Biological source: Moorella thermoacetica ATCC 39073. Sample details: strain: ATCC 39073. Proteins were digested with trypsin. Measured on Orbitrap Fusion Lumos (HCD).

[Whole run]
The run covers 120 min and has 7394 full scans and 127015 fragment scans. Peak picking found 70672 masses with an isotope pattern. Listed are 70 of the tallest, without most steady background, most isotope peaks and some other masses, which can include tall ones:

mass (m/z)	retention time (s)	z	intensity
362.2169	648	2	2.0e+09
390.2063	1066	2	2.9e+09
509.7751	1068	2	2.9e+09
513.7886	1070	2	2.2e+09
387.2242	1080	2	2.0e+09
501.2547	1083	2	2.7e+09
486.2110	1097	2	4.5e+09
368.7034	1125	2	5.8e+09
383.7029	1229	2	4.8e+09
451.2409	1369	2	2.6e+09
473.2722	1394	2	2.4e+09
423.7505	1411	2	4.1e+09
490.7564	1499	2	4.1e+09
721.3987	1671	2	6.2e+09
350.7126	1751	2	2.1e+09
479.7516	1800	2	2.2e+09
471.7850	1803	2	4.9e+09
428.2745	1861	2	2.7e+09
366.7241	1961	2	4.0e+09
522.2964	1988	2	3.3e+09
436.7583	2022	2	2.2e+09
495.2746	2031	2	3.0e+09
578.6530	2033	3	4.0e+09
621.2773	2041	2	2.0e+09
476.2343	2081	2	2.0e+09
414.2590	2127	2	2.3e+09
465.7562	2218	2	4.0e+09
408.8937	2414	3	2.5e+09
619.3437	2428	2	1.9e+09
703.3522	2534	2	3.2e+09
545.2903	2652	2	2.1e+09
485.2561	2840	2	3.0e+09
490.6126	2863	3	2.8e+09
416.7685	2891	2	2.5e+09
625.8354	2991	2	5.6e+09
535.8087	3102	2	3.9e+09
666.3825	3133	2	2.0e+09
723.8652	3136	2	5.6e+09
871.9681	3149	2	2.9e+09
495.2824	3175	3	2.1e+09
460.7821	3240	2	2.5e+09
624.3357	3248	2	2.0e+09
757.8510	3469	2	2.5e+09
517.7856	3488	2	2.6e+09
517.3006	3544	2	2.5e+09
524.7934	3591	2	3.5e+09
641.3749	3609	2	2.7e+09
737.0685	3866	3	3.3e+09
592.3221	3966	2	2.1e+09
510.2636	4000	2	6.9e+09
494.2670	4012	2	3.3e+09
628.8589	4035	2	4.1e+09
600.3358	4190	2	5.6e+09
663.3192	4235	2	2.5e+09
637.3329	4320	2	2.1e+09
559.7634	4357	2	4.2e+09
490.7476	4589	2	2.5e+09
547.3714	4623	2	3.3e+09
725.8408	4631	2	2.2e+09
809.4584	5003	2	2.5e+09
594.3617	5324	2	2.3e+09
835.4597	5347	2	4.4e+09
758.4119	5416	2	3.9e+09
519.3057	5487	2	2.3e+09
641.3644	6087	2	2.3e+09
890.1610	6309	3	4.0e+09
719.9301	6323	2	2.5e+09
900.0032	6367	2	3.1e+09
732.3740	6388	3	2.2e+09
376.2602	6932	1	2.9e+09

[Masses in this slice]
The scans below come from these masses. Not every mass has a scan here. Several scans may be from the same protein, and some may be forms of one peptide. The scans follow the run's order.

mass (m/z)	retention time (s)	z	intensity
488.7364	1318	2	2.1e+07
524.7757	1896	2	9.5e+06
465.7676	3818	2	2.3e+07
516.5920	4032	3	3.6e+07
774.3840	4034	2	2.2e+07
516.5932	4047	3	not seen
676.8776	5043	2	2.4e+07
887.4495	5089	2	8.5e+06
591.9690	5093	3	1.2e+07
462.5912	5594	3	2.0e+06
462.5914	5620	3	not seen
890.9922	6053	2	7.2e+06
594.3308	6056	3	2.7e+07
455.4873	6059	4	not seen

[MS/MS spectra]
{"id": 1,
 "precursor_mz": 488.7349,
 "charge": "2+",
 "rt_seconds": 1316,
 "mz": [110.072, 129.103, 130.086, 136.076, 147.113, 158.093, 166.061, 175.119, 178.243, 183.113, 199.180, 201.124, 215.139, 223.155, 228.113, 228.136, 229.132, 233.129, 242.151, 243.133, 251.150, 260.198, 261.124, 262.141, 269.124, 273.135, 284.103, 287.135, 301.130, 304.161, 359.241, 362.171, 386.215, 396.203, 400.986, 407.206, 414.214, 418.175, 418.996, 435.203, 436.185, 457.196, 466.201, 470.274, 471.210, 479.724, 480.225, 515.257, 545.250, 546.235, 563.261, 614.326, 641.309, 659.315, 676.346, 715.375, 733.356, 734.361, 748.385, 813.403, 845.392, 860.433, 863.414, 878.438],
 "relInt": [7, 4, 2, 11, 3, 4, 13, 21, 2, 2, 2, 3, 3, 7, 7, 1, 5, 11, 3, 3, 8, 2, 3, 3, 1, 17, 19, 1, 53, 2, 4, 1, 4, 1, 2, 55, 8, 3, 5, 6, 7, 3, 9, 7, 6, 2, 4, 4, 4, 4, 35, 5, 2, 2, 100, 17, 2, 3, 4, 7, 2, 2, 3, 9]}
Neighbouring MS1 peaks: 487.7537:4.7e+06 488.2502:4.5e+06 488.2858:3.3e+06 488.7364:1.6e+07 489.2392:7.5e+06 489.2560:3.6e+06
Explained peaks: 175.119 (y(1)) | 304.161 (y(2)) | 435.203 (y(3)) | 563.261 (y(4)) | 676.346 (y(5)) | 813.403 (y(6)) | 407.206 (y(6)(2+)) | 301.130 (b(2)) | 414.214 (b(3)) | 158.093 (y(1)-NH3) | 287.135 (y(2)-NH3) | 418.175 (y(3)-NH3) | 545.250 (y(4)-H2O) | 546.235 (y(4)-NH3) | 659.315 (y(5)-NH3) | 396.203 (b(3)-H2O) | 273.135 (a(2)) | 386.215 (a(3)) | 480.225 (parent-NH3(2+)) | 223.155 (int HL-CO) | 242.151 (int LQ) | 251.150 (int HL) | 110.072 (imm. H) | 136.076 (imm. Y)
Peptide: YHLQMER (90%)
Protein: Acyl-ACP thioesterase (Moth_2204, Q2RGE6)

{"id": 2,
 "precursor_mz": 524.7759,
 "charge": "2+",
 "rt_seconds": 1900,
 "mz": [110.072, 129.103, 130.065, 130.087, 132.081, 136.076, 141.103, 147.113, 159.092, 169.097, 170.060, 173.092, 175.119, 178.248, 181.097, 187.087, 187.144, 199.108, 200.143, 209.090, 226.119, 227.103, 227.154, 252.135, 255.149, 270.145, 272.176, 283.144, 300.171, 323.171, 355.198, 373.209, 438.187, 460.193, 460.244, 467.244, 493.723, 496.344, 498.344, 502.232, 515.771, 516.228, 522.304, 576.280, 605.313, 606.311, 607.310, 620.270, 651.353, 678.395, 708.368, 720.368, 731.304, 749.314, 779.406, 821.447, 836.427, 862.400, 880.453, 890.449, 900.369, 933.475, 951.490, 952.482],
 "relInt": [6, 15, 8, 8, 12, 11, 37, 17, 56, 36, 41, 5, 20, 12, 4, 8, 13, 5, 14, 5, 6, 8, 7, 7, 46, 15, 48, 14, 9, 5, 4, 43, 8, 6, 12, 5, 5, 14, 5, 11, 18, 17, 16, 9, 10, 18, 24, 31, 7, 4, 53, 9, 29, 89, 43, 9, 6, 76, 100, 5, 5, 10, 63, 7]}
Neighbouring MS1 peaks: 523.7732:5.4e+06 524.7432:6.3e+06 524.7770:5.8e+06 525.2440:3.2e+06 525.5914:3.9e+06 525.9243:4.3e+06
Explained peaks: 175.119 (y(1)) | 522.304 (y(4)) | 651.353 (y(5)) | 708.368 (y(6)) | 779.406 (y(7)) | 880.453 (y(8)) | 951.490 (y(9)) | 169.097 (b(2)) | 270.145 (b(3)) | 933.475 (y(9)-H2O) | 467.244 (y(9)-H2O(2+)) | 252.135 (b(3)-H2O) | 323.171 (b(4)-H2O) | 141.103 (a(2)) | 515.771 (parent-H2O(2+))
Peptide: PATAGEFTVR (99%)
Protein: Acyl-ACP thioesterase (Moth_2204, Q2RGE6)

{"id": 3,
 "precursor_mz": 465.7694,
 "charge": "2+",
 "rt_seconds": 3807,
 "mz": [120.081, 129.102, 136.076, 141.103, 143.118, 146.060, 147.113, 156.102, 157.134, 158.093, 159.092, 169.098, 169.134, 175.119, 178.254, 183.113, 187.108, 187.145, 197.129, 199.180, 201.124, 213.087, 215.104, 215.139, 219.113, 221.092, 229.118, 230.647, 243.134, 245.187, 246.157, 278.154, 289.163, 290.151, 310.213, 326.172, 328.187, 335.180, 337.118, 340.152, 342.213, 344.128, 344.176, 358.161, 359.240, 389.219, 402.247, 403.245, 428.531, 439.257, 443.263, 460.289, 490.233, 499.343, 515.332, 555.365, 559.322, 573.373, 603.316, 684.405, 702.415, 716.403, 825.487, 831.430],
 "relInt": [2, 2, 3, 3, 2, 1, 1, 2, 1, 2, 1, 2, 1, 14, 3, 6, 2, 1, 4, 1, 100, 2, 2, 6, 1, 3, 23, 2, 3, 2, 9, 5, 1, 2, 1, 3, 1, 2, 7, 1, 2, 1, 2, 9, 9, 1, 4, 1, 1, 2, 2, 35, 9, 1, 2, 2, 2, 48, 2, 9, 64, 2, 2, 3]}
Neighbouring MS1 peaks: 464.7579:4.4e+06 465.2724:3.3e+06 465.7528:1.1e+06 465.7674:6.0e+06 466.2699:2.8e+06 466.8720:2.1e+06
Explained peaks: 175.119 (y(1)) | 246.157 (y(2)) | 359.240 (y(3)) | 460.289 (y(4)) | 230.647 (y(4)(2+)) | 573.373 (y(5)) | 702.415 (y(6)) | 229.118 (b(2)) | 358.161 (b(3)) | 158.093 (y(1)-NH3) | 342.213 (y(3)-NH3) | 443.263 (y(4)-NH3) | 555.365 (y(5)-H2O) | 684.405 (y(6)-H2O) | 340.152 (b(3)-H2O) | 201.124 (a(2)) | 187.145 (int LT-CO) | 197.129 (int LT-H2O) | 215.139 (int LT) | 243.134 (int LE)
Peptide: DLELTLAR (90%)
Protein: Acyl-ACP thioesterase (Moth_2204, Q2RGE6)
Another precursor seems to contribute: VDLLPDMK (2+), giving 147.113 (y(1)) | 215.104 (b(2)) | 278.154 (y(2)) | 328.187 (b(3)) | 490.233 (y(4)) | 603.316 (y(5)) | 716.403 (y(6)) | 831.430 (y(7))

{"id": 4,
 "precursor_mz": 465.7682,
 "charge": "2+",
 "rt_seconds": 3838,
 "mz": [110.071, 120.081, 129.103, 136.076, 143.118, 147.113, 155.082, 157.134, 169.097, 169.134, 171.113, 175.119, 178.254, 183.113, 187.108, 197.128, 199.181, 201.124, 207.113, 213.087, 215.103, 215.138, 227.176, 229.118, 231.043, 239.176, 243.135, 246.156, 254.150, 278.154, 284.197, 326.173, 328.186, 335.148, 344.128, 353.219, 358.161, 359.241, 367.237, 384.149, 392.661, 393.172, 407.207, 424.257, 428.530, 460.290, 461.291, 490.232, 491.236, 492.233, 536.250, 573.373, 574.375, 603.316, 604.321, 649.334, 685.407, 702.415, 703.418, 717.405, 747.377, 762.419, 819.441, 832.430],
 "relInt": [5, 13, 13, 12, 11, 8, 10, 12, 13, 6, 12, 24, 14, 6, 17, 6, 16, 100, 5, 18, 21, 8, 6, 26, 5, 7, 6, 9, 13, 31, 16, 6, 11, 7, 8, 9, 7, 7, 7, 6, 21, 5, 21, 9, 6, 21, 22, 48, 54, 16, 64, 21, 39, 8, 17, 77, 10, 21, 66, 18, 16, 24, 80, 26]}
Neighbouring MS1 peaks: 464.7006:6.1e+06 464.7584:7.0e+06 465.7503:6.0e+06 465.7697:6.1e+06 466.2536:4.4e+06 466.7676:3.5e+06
Same precursor as scan 3. Shared peaks include that scan's b(2), b(3), y(1), y(2), y(3), y(4), y(5) and y(6).
Explained peaks: 175.119 (y(1)) | 246.156 (y(2)) | 359.241 (y(3)) | 460.290 (y(4)) | 573.373 (y(5)) | 702.415 (y(6)) | 229.118 (b(2)) | 358.161 (b(3)) | 201.124 (a(2))
Peptide: DLELTLAR (99%)
Protein: Acyl-ACP thioesterase (Moth_2204, Q2RGE6)
Another precursor seems to contribute: LGLLEMTR (2+), giving 171.113 (b(2)) | 284.197 (b(3)) | 407.207 (y(3)) | 536.250 (y(4)) | 649.334 (y(5)) | 762.419 (y(6)) | 819.441 (y(7))

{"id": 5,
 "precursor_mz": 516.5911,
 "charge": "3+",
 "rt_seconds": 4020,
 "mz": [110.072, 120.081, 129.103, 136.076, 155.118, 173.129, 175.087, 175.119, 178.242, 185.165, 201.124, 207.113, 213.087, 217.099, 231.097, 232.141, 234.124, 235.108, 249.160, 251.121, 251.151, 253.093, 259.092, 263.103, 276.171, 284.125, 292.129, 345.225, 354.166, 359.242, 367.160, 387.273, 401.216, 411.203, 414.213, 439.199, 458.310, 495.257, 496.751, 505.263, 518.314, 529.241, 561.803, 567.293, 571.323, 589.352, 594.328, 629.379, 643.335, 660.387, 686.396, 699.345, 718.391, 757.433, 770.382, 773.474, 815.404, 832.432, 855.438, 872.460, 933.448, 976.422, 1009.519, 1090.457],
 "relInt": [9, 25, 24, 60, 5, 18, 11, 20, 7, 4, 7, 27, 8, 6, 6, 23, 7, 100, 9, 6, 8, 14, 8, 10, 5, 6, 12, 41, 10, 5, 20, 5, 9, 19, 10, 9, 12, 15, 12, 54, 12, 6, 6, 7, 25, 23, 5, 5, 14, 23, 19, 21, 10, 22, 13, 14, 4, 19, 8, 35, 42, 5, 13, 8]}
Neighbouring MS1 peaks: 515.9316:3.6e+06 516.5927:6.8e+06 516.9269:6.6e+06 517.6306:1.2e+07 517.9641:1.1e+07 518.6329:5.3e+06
Explained peaks: 175.119 (y(1)) | 232.141 (y(2)) | 345.225 (y(3)) | 458.310 (y(4)) | 629.379 (y(6)) | 686.396 (y(7)) | 757.433 (y(8)) | 872.460 (y(9)) | 1009.519 (y(10)) | 505.263 (y(10)(2+)) | 561.803 (y(11)(2+)) | 643.335 (y(12)(2+)) | 263.103 (b(2)) | 976.422 (b(9)) | 1090.457 (b(10)) | 855.438 (y(9)-NH3) | 496.751 (y(10)-NH3(2+)) | 235.108 (a(2)) | 251.151 (int IH) | 253.093 (int HD) | 414.213 (int YIH) | 529.241 (int YIHD) | 110.072 (imm. H) | 120.081 (imm. F) | 136.076 (imm. Y)
Peptide: DFYIHDAGGNLIGR (99%)
Protein: Acyl-ACP thioesterase (Moth_2204, Q2RGE6)
Another precursor seems to contribute: EELAAMLVR (2+), giving 259.092 (b(2)) | 387.273 (y(3)) | 518.314 (y(4)) | 589.352 (y(5)) | 660.387 (y(6)) | 773.474 (y(7))

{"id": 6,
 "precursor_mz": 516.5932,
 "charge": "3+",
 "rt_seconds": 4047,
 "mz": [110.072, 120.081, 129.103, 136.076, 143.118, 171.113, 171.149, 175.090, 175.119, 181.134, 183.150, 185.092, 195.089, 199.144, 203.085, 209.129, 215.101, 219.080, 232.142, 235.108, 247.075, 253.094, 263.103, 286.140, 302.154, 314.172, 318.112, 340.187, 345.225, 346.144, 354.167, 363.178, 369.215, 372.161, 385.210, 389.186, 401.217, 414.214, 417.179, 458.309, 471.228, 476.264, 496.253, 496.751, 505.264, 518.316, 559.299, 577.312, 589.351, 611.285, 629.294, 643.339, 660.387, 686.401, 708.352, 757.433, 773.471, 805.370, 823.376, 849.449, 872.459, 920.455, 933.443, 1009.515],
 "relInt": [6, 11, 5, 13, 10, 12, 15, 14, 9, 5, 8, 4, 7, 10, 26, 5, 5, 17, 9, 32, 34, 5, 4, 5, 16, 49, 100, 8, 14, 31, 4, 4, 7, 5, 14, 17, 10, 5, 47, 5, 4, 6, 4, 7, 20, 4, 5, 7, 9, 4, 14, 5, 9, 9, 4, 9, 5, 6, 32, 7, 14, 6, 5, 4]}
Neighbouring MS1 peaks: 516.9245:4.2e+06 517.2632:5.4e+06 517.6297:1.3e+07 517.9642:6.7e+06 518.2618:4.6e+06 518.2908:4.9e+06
Same precursor as scan 5 and at about the same time. The peaks in common include that scan's y(3), y(4), y(7), y(8), y(9), y(10), y(10)(2+) and y(12)(2+).
Explained peaks: 175.119 (y(1)) | 232.142 (y(2)) | 345.225 (y(3)) | 458.309 (y(4)) | 686.401 (y(7)) | 757.433 (y(8)) | 872.459 (y(9)) | 1009.515 (y(10)) | 505.264 (y(10)(2+)) | 643.339 (y(12)(2+)) | 263.103 (b(2)) | 496.253 (y(10)-H2O(2+)) | 496.751 (y(10)-NH3(2+)) | 708.352 (y(13)-NH3(2+)) | 235.108 (a(2)) | 414.214 (int YIH) | 110.072 (imm. H) | 120.081 (imm. F) | 136.076 (imm. Y)
Peptide: DFYIHDAGGNLIGR (99%)
Protein: Acyl-ACP thioesterase (Moth_2204, Q2RGE6)
Another precursor seems to contribute: EELAAMLVR (2+), giving 518.316 (y(4)) | 589.351 (y(5)) | 660.387 (y(6)) | 773.471 (y(7))

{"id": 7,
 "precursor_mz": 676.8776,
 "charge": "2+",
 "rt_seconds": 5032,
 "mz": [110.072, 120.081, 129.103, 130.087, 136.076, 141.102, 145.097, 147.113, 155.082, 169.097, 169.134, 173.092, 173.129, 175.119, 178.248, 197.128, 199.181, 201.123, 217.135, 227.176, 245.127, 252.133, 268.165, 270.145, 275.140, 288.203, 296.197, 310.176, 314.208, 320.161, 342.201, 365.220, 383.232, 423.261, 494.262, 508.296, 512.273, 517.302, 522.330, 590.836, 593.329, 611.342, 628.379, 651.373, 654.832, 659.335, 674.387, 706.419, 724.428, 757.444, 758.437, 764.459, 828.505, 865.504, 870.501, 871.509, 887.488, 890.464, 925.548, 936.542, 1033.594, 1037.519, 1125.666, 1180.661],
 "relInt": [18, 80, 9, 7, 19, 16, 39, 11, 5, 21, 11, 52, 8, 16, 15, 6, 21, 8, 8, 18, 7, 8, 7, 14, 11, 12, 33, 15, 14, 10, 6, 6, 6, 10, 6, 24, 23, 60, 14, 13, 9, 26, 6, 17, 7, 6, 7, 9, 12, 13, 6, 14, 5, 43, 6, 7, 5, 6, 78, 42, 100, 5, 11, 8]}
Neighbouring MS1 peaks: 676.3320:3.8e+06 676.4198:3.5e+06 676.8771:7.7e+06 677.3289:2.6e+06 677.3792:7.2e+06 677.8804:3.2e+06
Explained peaks: 147.113 (y(1)) | 310.176 (y(2)) | 423.261 (y(3)) | 522.330 (y(4)) | 651.373 (y(5)) | 764.459 (y(6)) | 865.504 (y(7)) | 936.542 (y(8)) | 1033.594 (y(9)) | 517.302 (y(9)(2+)) | 1180.661 (y(10)) | 590.836 (y(10)(2+)) | 173.092 (b(2)) | 320.161 (b(3)) | 129.103 (y(1)-H2O) | 130.087 (y(1)-NH3) | 508.296 (y(9)-H2O(2+)) | 155.082 (b(2)-H2O) | 145.097 (a(2)) | 141.102 (int PA-CO) | 169.097 (int PA) | 217.135 (int FP-CO) | 245.127 (int FP) | 252.133 (int PAT-H2O) | 270.145 (int PAT) | 342.201 (int IEV) | 383.232 (int PATI) | 512.273 (int PATIE) | 611.342 (int PATIEV) | 120.081 (imm. F) | 136.076 (imm. Y)
Peptide: TAFPATIEVLYK (99%)
Protein: Acyl-ACP thioesterase (Moth_2204, Q2RGE6)

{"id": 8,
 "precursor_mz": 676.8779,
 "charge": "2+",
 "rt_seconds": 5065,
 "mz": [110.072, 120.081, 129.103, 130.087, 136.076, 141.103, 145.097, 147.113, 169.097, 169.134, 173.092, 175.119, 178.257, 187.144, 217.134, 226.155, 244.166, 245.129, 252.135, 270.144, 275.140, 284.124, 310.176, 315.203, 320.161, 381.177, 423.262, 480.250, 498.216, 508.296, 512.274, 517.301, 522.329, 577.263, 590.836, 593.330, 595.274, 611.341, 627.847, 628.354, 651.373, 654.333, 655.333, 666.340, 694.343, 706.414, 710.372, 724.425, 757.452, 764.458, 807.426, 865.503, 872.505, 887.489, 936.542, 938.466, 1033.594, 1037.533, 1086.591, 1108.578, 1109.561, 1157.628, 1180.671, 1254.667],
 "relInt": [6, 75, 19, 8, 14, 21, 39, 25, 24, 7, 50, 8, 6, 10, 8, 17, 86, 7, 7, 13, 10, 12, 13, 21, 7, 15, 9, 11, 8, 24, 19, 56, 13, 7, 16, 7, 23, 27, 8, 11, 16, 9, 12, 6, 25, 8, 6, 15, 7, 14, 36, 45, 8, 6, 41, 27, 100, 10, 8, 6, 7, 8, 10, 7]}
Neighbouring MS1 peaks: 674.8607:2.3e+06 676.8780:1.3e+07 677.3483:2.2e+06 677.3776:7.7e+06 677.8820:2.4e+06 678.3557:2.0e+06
Same precursor as scan 7. Recurring here: scan 7's y(5), y(6), y(7), y(8), y(9), y(9)(2+), y(10) and y(10)(2+).
Explained peaks: 147.113 (y(1)) | 310.176 (y(2)) | 423.262 (y(3)) | 522.329 (y(4)) | 651.373 (y(5)) | 764.458 (y(6)) | 865.503 (y(7)) | 936.542 (y(8)) | 1033.594 (y(9)) | 517.301 (y(9)(2+)) | 1180.671 (y(10)) | 590.836 (y(10)(2+)) | 173.092 (b(2)) | 320.161 (b(3)) | 129.103 (y(1)-H2O) | 130.087 (y(1)-NH3) | 508.296 (y(9)-H2O(2+)) | 145.097 (a(2)) | 141.103 (int PA-CO) | 169.097 (int PA) | 217.134 (int FP-CO) | 245.129 (int FP) | 252.135 (int PAT-H2O) | 270.144 (int PAT) | 512.274 (int PATIE) | 611.341 (int PATIEV) | 120.081 (imm. F) | 136.076 (imm. Y)
Peptide: TAFPATIEVLYK (99%)
Protein: Acyl-ACP thioesterase (Moth_2204, Q2RGE6)

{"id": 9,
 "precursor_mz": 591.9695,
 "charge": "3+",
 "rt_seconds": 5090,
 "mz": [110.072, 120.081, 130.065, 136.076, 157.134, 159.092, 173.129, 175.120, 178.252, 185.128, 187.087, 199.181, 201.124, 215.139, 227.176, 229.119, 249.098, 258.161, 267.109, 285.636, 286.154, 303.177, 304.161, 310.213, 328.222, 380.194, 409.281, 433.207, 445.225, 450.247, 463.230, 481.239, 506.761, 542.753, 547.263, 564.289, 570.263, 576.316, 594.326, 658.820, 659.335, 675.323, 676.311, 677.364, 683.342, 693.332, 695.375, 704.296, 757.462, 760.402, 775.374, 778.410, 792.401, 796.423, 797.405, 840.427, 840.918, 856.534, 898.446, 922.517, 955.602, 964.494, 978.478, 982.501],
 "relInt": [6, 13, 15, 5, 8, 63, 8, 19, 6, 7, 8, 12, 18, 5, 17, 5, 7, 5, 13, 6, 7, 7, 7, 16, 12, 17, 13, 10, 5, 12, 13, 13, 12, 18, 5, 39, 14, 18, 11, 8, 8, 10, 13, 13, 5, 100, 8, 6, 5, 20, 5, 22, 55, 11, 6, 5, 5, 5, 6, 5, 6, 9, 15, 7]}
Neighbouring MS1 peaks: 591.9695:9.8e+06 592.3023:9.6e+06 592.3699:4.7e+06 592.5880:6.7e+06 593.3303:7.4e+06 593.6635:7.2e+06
Explained peaks: 175.120 (y(1)) | 303.177 (y(2)) | 450.247 (y(3)) | 564.289 (y(4)) | 693.332 (y(5)) | 792.401 (y(6)) | 978.478 (y(7)) | 267.109 (b(2)) | 380.194 (b(3)) | 481.239 (b(4)) | 594.326 (b(5)) | 695.375 (b(6)) | 796.423 (b(7)) | 982.501 (b(8)) | 286.154 (y(2)-NH3) | 547.263 (y(4)-NH3) | 675.323 (y(5)-H2O) | 676.311 (y(5)-NH3) | 775.374 (y(6)-NH3) | 249.098 (b(2)-H2O) | 463.230 (b(4)-H2O) | 576.316 (b(5)-H2O) | 677.364 (b(6)-H2O) | 778.410 (b(7)-H2O) | 964.494 (b(8)-H2O) | 201.124 (int VE-CO) | 215.139 (int IT) | 229.119 (int VE) | 310.213 (int ITI-H2O) | 328.222 (int ITI) | 110.072 (imm. H) | 120.081 (imm. F) | 159.092 (imm. W)
Peptide: EHITITTWVENFQR (99%)
Protein: Acyl-ACP thioesterase (Moth_2204, Q2RGE6)

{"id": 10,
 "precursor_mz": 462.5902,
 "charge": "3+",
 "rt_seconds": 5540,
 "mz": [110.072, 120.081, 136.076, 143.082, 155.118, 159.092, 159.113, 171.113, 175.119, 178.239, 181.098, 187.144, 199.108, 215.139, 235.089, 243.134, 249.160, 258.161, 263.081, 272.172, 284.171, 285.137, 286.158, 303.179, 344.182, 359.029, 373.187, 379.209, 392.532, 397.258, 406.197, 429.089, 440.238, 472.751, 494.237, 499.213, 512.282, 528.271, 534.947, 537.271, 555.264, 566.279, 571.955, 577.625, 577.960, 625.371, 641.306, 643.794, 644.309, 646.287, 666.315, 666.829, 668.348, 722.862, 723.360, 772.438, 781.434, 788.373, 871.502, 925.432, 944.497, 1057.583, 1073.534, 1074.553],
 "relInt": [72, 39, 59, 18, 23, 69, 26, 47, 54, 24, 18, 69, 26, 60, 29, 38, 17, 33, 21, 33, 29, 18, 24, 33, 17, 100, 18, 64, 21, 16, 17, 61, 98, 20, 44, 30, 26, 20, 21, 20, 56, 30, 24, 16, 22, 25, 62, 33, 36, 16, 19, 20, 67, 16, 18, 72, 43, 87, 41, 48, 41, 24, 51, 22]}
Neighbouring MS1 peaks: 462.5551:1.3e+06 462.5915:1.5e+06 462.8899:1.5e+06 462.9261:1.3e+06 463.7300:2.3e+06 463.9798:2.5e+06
Explained peaks: 284.171 (y(2)) | 397.258 (y(3)) | 512.282 (y(4)) | 625.371 (y(5)) | 772.438 (y(6)) | 871.502 (y(7)) | 1057.583 (y(8)) | 143.082 (b(2)) | 110.072 (imm. H) | 120.081 (imm. F) | 159.092 (imm. W)
Peptide: AASVWVFLDIHK (99%)
Protein: Acyl-ACP thioesterase (Moth_2204, Q2RGE6)

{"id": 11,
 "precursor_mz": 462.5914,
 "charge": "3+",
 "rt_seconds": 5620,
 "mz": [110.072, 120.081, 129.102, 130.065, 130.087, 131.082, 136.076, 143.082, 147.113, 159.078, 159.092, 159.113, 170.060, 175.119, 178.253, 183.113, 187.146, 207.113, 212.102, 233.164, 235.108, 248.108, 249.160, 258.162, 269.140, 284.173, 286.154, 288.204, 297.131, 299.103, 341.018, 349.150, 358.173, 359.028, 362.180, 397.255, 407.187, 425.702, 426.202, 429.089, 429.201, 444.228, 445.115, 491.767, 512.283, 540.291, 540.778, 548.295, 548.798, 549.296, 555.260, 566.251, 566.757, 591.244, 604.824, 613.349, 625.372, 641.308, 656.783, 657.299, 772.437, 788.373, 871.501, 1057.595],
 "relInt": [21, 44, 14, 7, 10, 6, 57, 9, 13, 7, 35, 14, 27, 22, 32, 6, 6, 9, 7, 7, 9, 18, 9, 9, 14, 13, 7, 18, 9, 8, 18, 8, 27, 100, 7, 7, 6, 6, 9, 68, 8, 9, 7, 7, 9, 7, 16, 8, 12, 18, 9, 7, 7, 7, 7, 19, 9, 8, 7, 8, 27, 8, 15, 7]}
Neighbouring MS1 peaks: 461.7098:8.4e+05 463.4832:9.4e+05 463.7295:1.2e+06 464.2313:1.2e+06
The same precursor as scan 10. The peaks in common include scan 10's b(2), y(2), y(3), y(4), y(5), y(6), y(7) and y(8).
Explained peaks: 147.113 (y(1)) | 284.173 (y(2)) | 397.255 (y(3)) | 512.283 (y(4)) | 625.372 (y(5)) | 772.437 (y(6)) | 871.501 (y(7)) | 1057.595 (y(8)) | 143.082 (b(2)) | 129.102 (y(1)-H2O) | 130.087 (y(1)-NH3) | 613.349 (y(10)-H2O(2+)) | 212.102 (b(3)-H2O) | 444.228 (int ASVW) | 110.072 (imm. H) | 120.081 (imm. F) | 159.092 (imm. W)
Peptide: AASVWVFLDIHK (99%)
Protein: Acyl-ACP thioesterase (Moth_2204, Q2RGE6)

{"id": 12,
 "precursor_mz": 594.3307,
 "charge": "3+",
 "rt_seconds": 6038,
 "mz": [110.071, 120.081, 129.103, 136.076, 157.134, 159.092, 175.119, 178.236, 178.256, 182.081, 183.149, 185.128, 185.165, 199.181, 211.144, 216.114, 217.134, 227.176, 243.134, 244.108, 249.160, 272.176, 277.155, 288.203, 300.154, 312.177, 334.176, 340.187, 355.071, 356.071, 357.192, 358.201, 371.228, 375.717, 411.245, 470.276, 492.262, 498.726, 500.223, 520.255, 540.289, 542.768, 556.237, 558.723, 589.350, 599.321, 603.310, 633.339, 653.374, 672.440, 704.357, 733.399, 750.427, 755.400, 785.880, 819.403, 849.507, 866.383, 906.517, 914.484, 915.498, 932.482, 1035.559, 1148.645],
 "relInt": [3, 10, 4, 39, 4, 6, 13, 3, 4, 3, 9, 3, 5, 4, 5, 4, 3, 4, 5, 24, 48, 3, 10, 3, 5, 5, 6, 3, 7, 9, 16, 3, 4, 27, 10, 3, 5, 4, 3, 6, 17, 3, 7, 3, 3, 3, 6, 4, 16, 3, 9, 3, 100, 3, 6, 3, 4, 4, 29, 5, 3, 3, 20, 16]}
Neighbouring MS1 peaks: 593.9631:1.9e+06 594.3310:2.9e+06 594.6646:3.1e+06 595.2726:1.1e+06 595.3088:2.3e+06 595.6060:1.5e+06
Explained peaks: 175.119 (y(1)) | 312.177 (y(2)) | 411.245 (y(3)) | 540.289 (y(4)) | 653.374 (y(5)) | 750.427 (y(6)) | 375.717 (y(6)(2+)) | 906.517 (y(8)) | 1035.559 (y(9)) | 1148.645 (y(10)) | 277.155 (b(2)) | 334.176 (b(3)) | 520.255 (b(4)) | 633.339 (b(5)) | 932.482 (b(8)) | 733.399 (y(6)-NH3) | 914.484 (b(8)-H2O) | 249.160 (a(2)) | 492.262 (a(4)) | 183.149 (int PL-CO) | 199.181 (int IL-CO) | 211.144 (int PL) | 216.114 (int GW-CO) | 227.176 (int IL) | 243.134 (int LE) | 244.108 (int GW) | 300.154 (int LEG) | 340.187 (int PLE) | 357.192 (int IGW) | 470.276 (int IGWI) | 110.071 (imm. H) | 136.076 (imm. Y) | 159.092 (imm. W)
Peptide: YIGWILEGVPLEVHR (99%)
Protein: Acyl-ACP thioesterase (Moth_2204, Q2RGE6)

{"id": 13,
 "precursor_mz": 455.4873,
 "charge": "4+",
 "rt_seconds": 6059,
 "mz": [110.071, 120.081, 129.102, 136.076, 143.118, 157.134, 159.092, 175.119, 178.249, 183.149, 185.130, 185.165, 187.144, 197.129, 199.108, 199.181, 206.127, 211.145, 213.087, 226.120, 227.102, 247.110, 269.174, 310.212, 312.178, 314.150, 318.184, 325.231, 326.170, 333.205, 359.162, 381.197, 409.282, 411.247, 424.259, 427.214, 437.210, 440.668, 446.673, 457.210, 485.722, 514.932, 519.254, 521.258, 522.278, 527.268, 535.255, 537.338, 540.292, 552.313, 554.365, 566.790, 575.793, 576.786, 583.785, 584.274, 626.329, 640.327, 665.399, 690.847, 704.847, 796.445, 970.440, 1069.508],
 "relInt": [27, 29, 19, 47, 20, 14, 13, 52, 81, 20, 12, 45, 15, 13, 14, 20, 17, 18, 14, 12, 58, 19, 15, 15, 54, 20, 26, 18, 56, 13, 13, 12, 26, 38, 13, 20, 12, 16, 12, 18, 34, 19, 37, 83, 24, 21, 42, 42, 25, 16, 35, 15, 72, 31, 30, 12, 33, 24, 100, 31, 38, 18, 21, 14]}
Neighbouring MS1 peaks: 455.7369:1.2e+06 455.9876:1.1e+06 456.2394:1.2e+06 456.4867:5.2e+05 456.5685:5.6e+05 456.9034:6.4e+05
Against scan 12, this peptide measures about 37.95 Da heavier. Shared peaks include that scan's y(1), y(2), y(3) and y(4). Moved by the same mass: scan 12's b(8) to 970.440.
Explained peaks: 175.119 (y(1)) | 312.178 (y(2)) | 411.247 (y(3)) | 206.127 (y(3)(2+)) | 540.292 (y(4)) | 514.932 (y(13)(3+)) | 970.440 (b(8)) | 1069.508 (b(9)) | 522.278 (y(4)-H2O) | 318.184 (y(5)-H2O(2+)) | 310.212 (int VPL) | 110.071 (imm. H) | 136.076 (imm. Y) | 159.092 (imm. W)
Peptide: YIGWILEGVPLEVHR with a calcium ion in place of two protons (+37.947 Da) (unlocalised) (90%)
Protein: Acyl-ACP thioesterase (Moth_2204, Q2RGE6)

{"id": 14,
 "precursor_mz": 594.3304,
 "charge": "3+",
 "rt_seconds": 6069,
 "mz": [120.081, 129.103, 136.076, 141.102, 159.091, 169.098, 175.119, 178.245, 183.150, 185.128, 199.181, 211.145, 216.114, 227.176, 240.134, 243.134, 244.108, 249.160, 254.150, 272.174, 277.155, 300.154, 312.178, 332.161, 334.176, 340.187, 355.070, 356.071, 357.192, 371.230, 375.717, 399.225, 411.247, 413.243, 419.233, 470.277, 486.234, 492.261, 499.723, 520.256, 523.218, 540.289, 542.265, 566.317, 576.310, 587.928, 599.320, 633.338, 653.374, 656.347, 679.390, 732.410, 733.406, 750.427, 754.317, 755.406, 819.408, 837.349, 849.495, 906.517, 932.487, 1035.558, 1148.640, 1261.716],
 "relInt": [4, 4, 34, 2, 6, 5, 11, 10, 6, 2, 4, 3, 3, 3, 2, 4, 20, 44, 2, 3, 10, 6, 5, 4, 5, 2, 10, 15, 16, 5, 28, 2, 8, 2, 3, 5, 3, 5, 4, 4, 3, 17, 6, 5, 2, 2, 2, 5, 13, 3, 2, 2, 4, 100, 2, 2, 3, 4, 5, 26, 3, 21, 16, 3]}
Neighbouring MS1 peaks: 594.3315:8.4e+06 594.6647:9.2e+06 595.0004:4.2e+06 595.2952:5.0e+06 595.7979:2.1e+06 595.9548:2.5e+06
Same precursor as scan 12. Shared peaks include scan 12's y(3), y(4), y(5), y(6), y(6)(2+), y(8), y(9) and y(10).
Explained peaks: 175.119 (y(1)) | 312.178 (y(2)) | 411.247 (y(3)) | 540.289 (y(4)) | 653.374 (y(5)) | 750.427 (y(6)) | 375.717 (y(6)(2+)) | 849.495 (y(7)) | 906.517 (y(8)) | 1035.558 (y(9)) | 1148.640 (y(10)) | 277.155 (b(2)) | 334.176 (b(3)) | 520.256 (b(4)) | 633.338 (b(5)) | 932.487 (b(8)) | 732.410 (y(6)-H2O) | 733.406 (y(6)-NH3) | 566.317 (y(10)-NH3(2+)) | 249.160 (a(2)) | 492.261 (a(4)) | 183.150 (int PL-CO) | 199.181 (int IL-CO) | 211.145 (int PL) | 216.114 (int GW-CO) | 227.176 (int IL) | 243.134 (int LE) | 244.108 (int GW) | 254.150 (int GVP) | 300.154 (int LEG) | 340.187 (int PLE) | 357.192 (int IGW) | 399.225 (int LEGV) | 413.243 (int ILEG) | 470.277 (int IGWI) | 136.076 (imm. Y) | 159.091 (imm. W)
Peptide: YIGWILEGVPLEVHR (99%)
Protein: Acyl-ACP thioesterase (Moth_2204, Q2RGE6)

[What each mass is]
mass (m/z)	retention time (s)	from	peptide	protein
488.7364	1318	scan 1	YHLQMER	Acyl-ACP thioesterase (Q2RGE6)
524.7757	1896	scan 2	PATAGEFTVR	Acyl-ACP thioesterase (Q2RGE6)
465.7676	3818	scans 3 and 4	DLELTLAR	Acyl-ACP thioesterase (Q2RGE6)
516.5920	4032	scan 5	DFYIHDAGGNLIGR	Acyl-ACP thioesterase (Q2RGE6)
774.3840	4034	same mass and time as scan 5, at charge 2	DFYIHDAGGNLIGR	Acyl-ACP thioesterase (Q2RGE6)
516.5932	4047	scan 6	DFYIHDAGGNLIGR	Acyl-ACP thioesterase (Q2RGE6)
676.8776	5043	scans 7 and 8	TAFPATIEVLYK	Acyl-ACP thioesterase (Q2RGE6)
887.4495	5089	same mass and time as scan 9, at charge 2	EHITITTWVENFQR	Acyl-ACP thioesterase (Q2RGE6)
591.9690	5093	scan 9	EHITITTWVENFQR	Acyl-ACP thioesterase (Q2RGE6)
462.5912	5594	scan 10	AASVWVFLDIHK	Acyl-ACP thioesterase (Q2RGE6)
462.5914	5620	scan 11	AASVWVFLDIHK	Acyl-ACP thioesterase (Q2RGE6)
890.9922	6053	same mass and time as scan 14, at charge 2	YIGWILEGVPLEVHR	Acyl-ACP thioesterase (Q2RGE6)
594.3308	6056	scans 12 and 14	YIGWILEGVPLEVHR	Acyl-ACP thioesterase (Q2RGE6)
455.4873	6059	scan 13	YIGWILEGVPLEVHR and a calcium ion in place of two protons (+37.947 Da), position not fixed by the fragments	Acyl-ACP thioesterase (Q2RGE6)

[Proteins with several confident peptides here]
- Scans 1, 2, 3, 4, 5, 6, 7, 8, 9, 10, 11, 12, 13 and 14: 8 peptides of Acyl-ACP thioesterase (Moth_2204, Q2RGE6). These scans cover residues 62-68, 74-87, 93-118, 153-162, 177-203 and 238-245 of its 252 residues.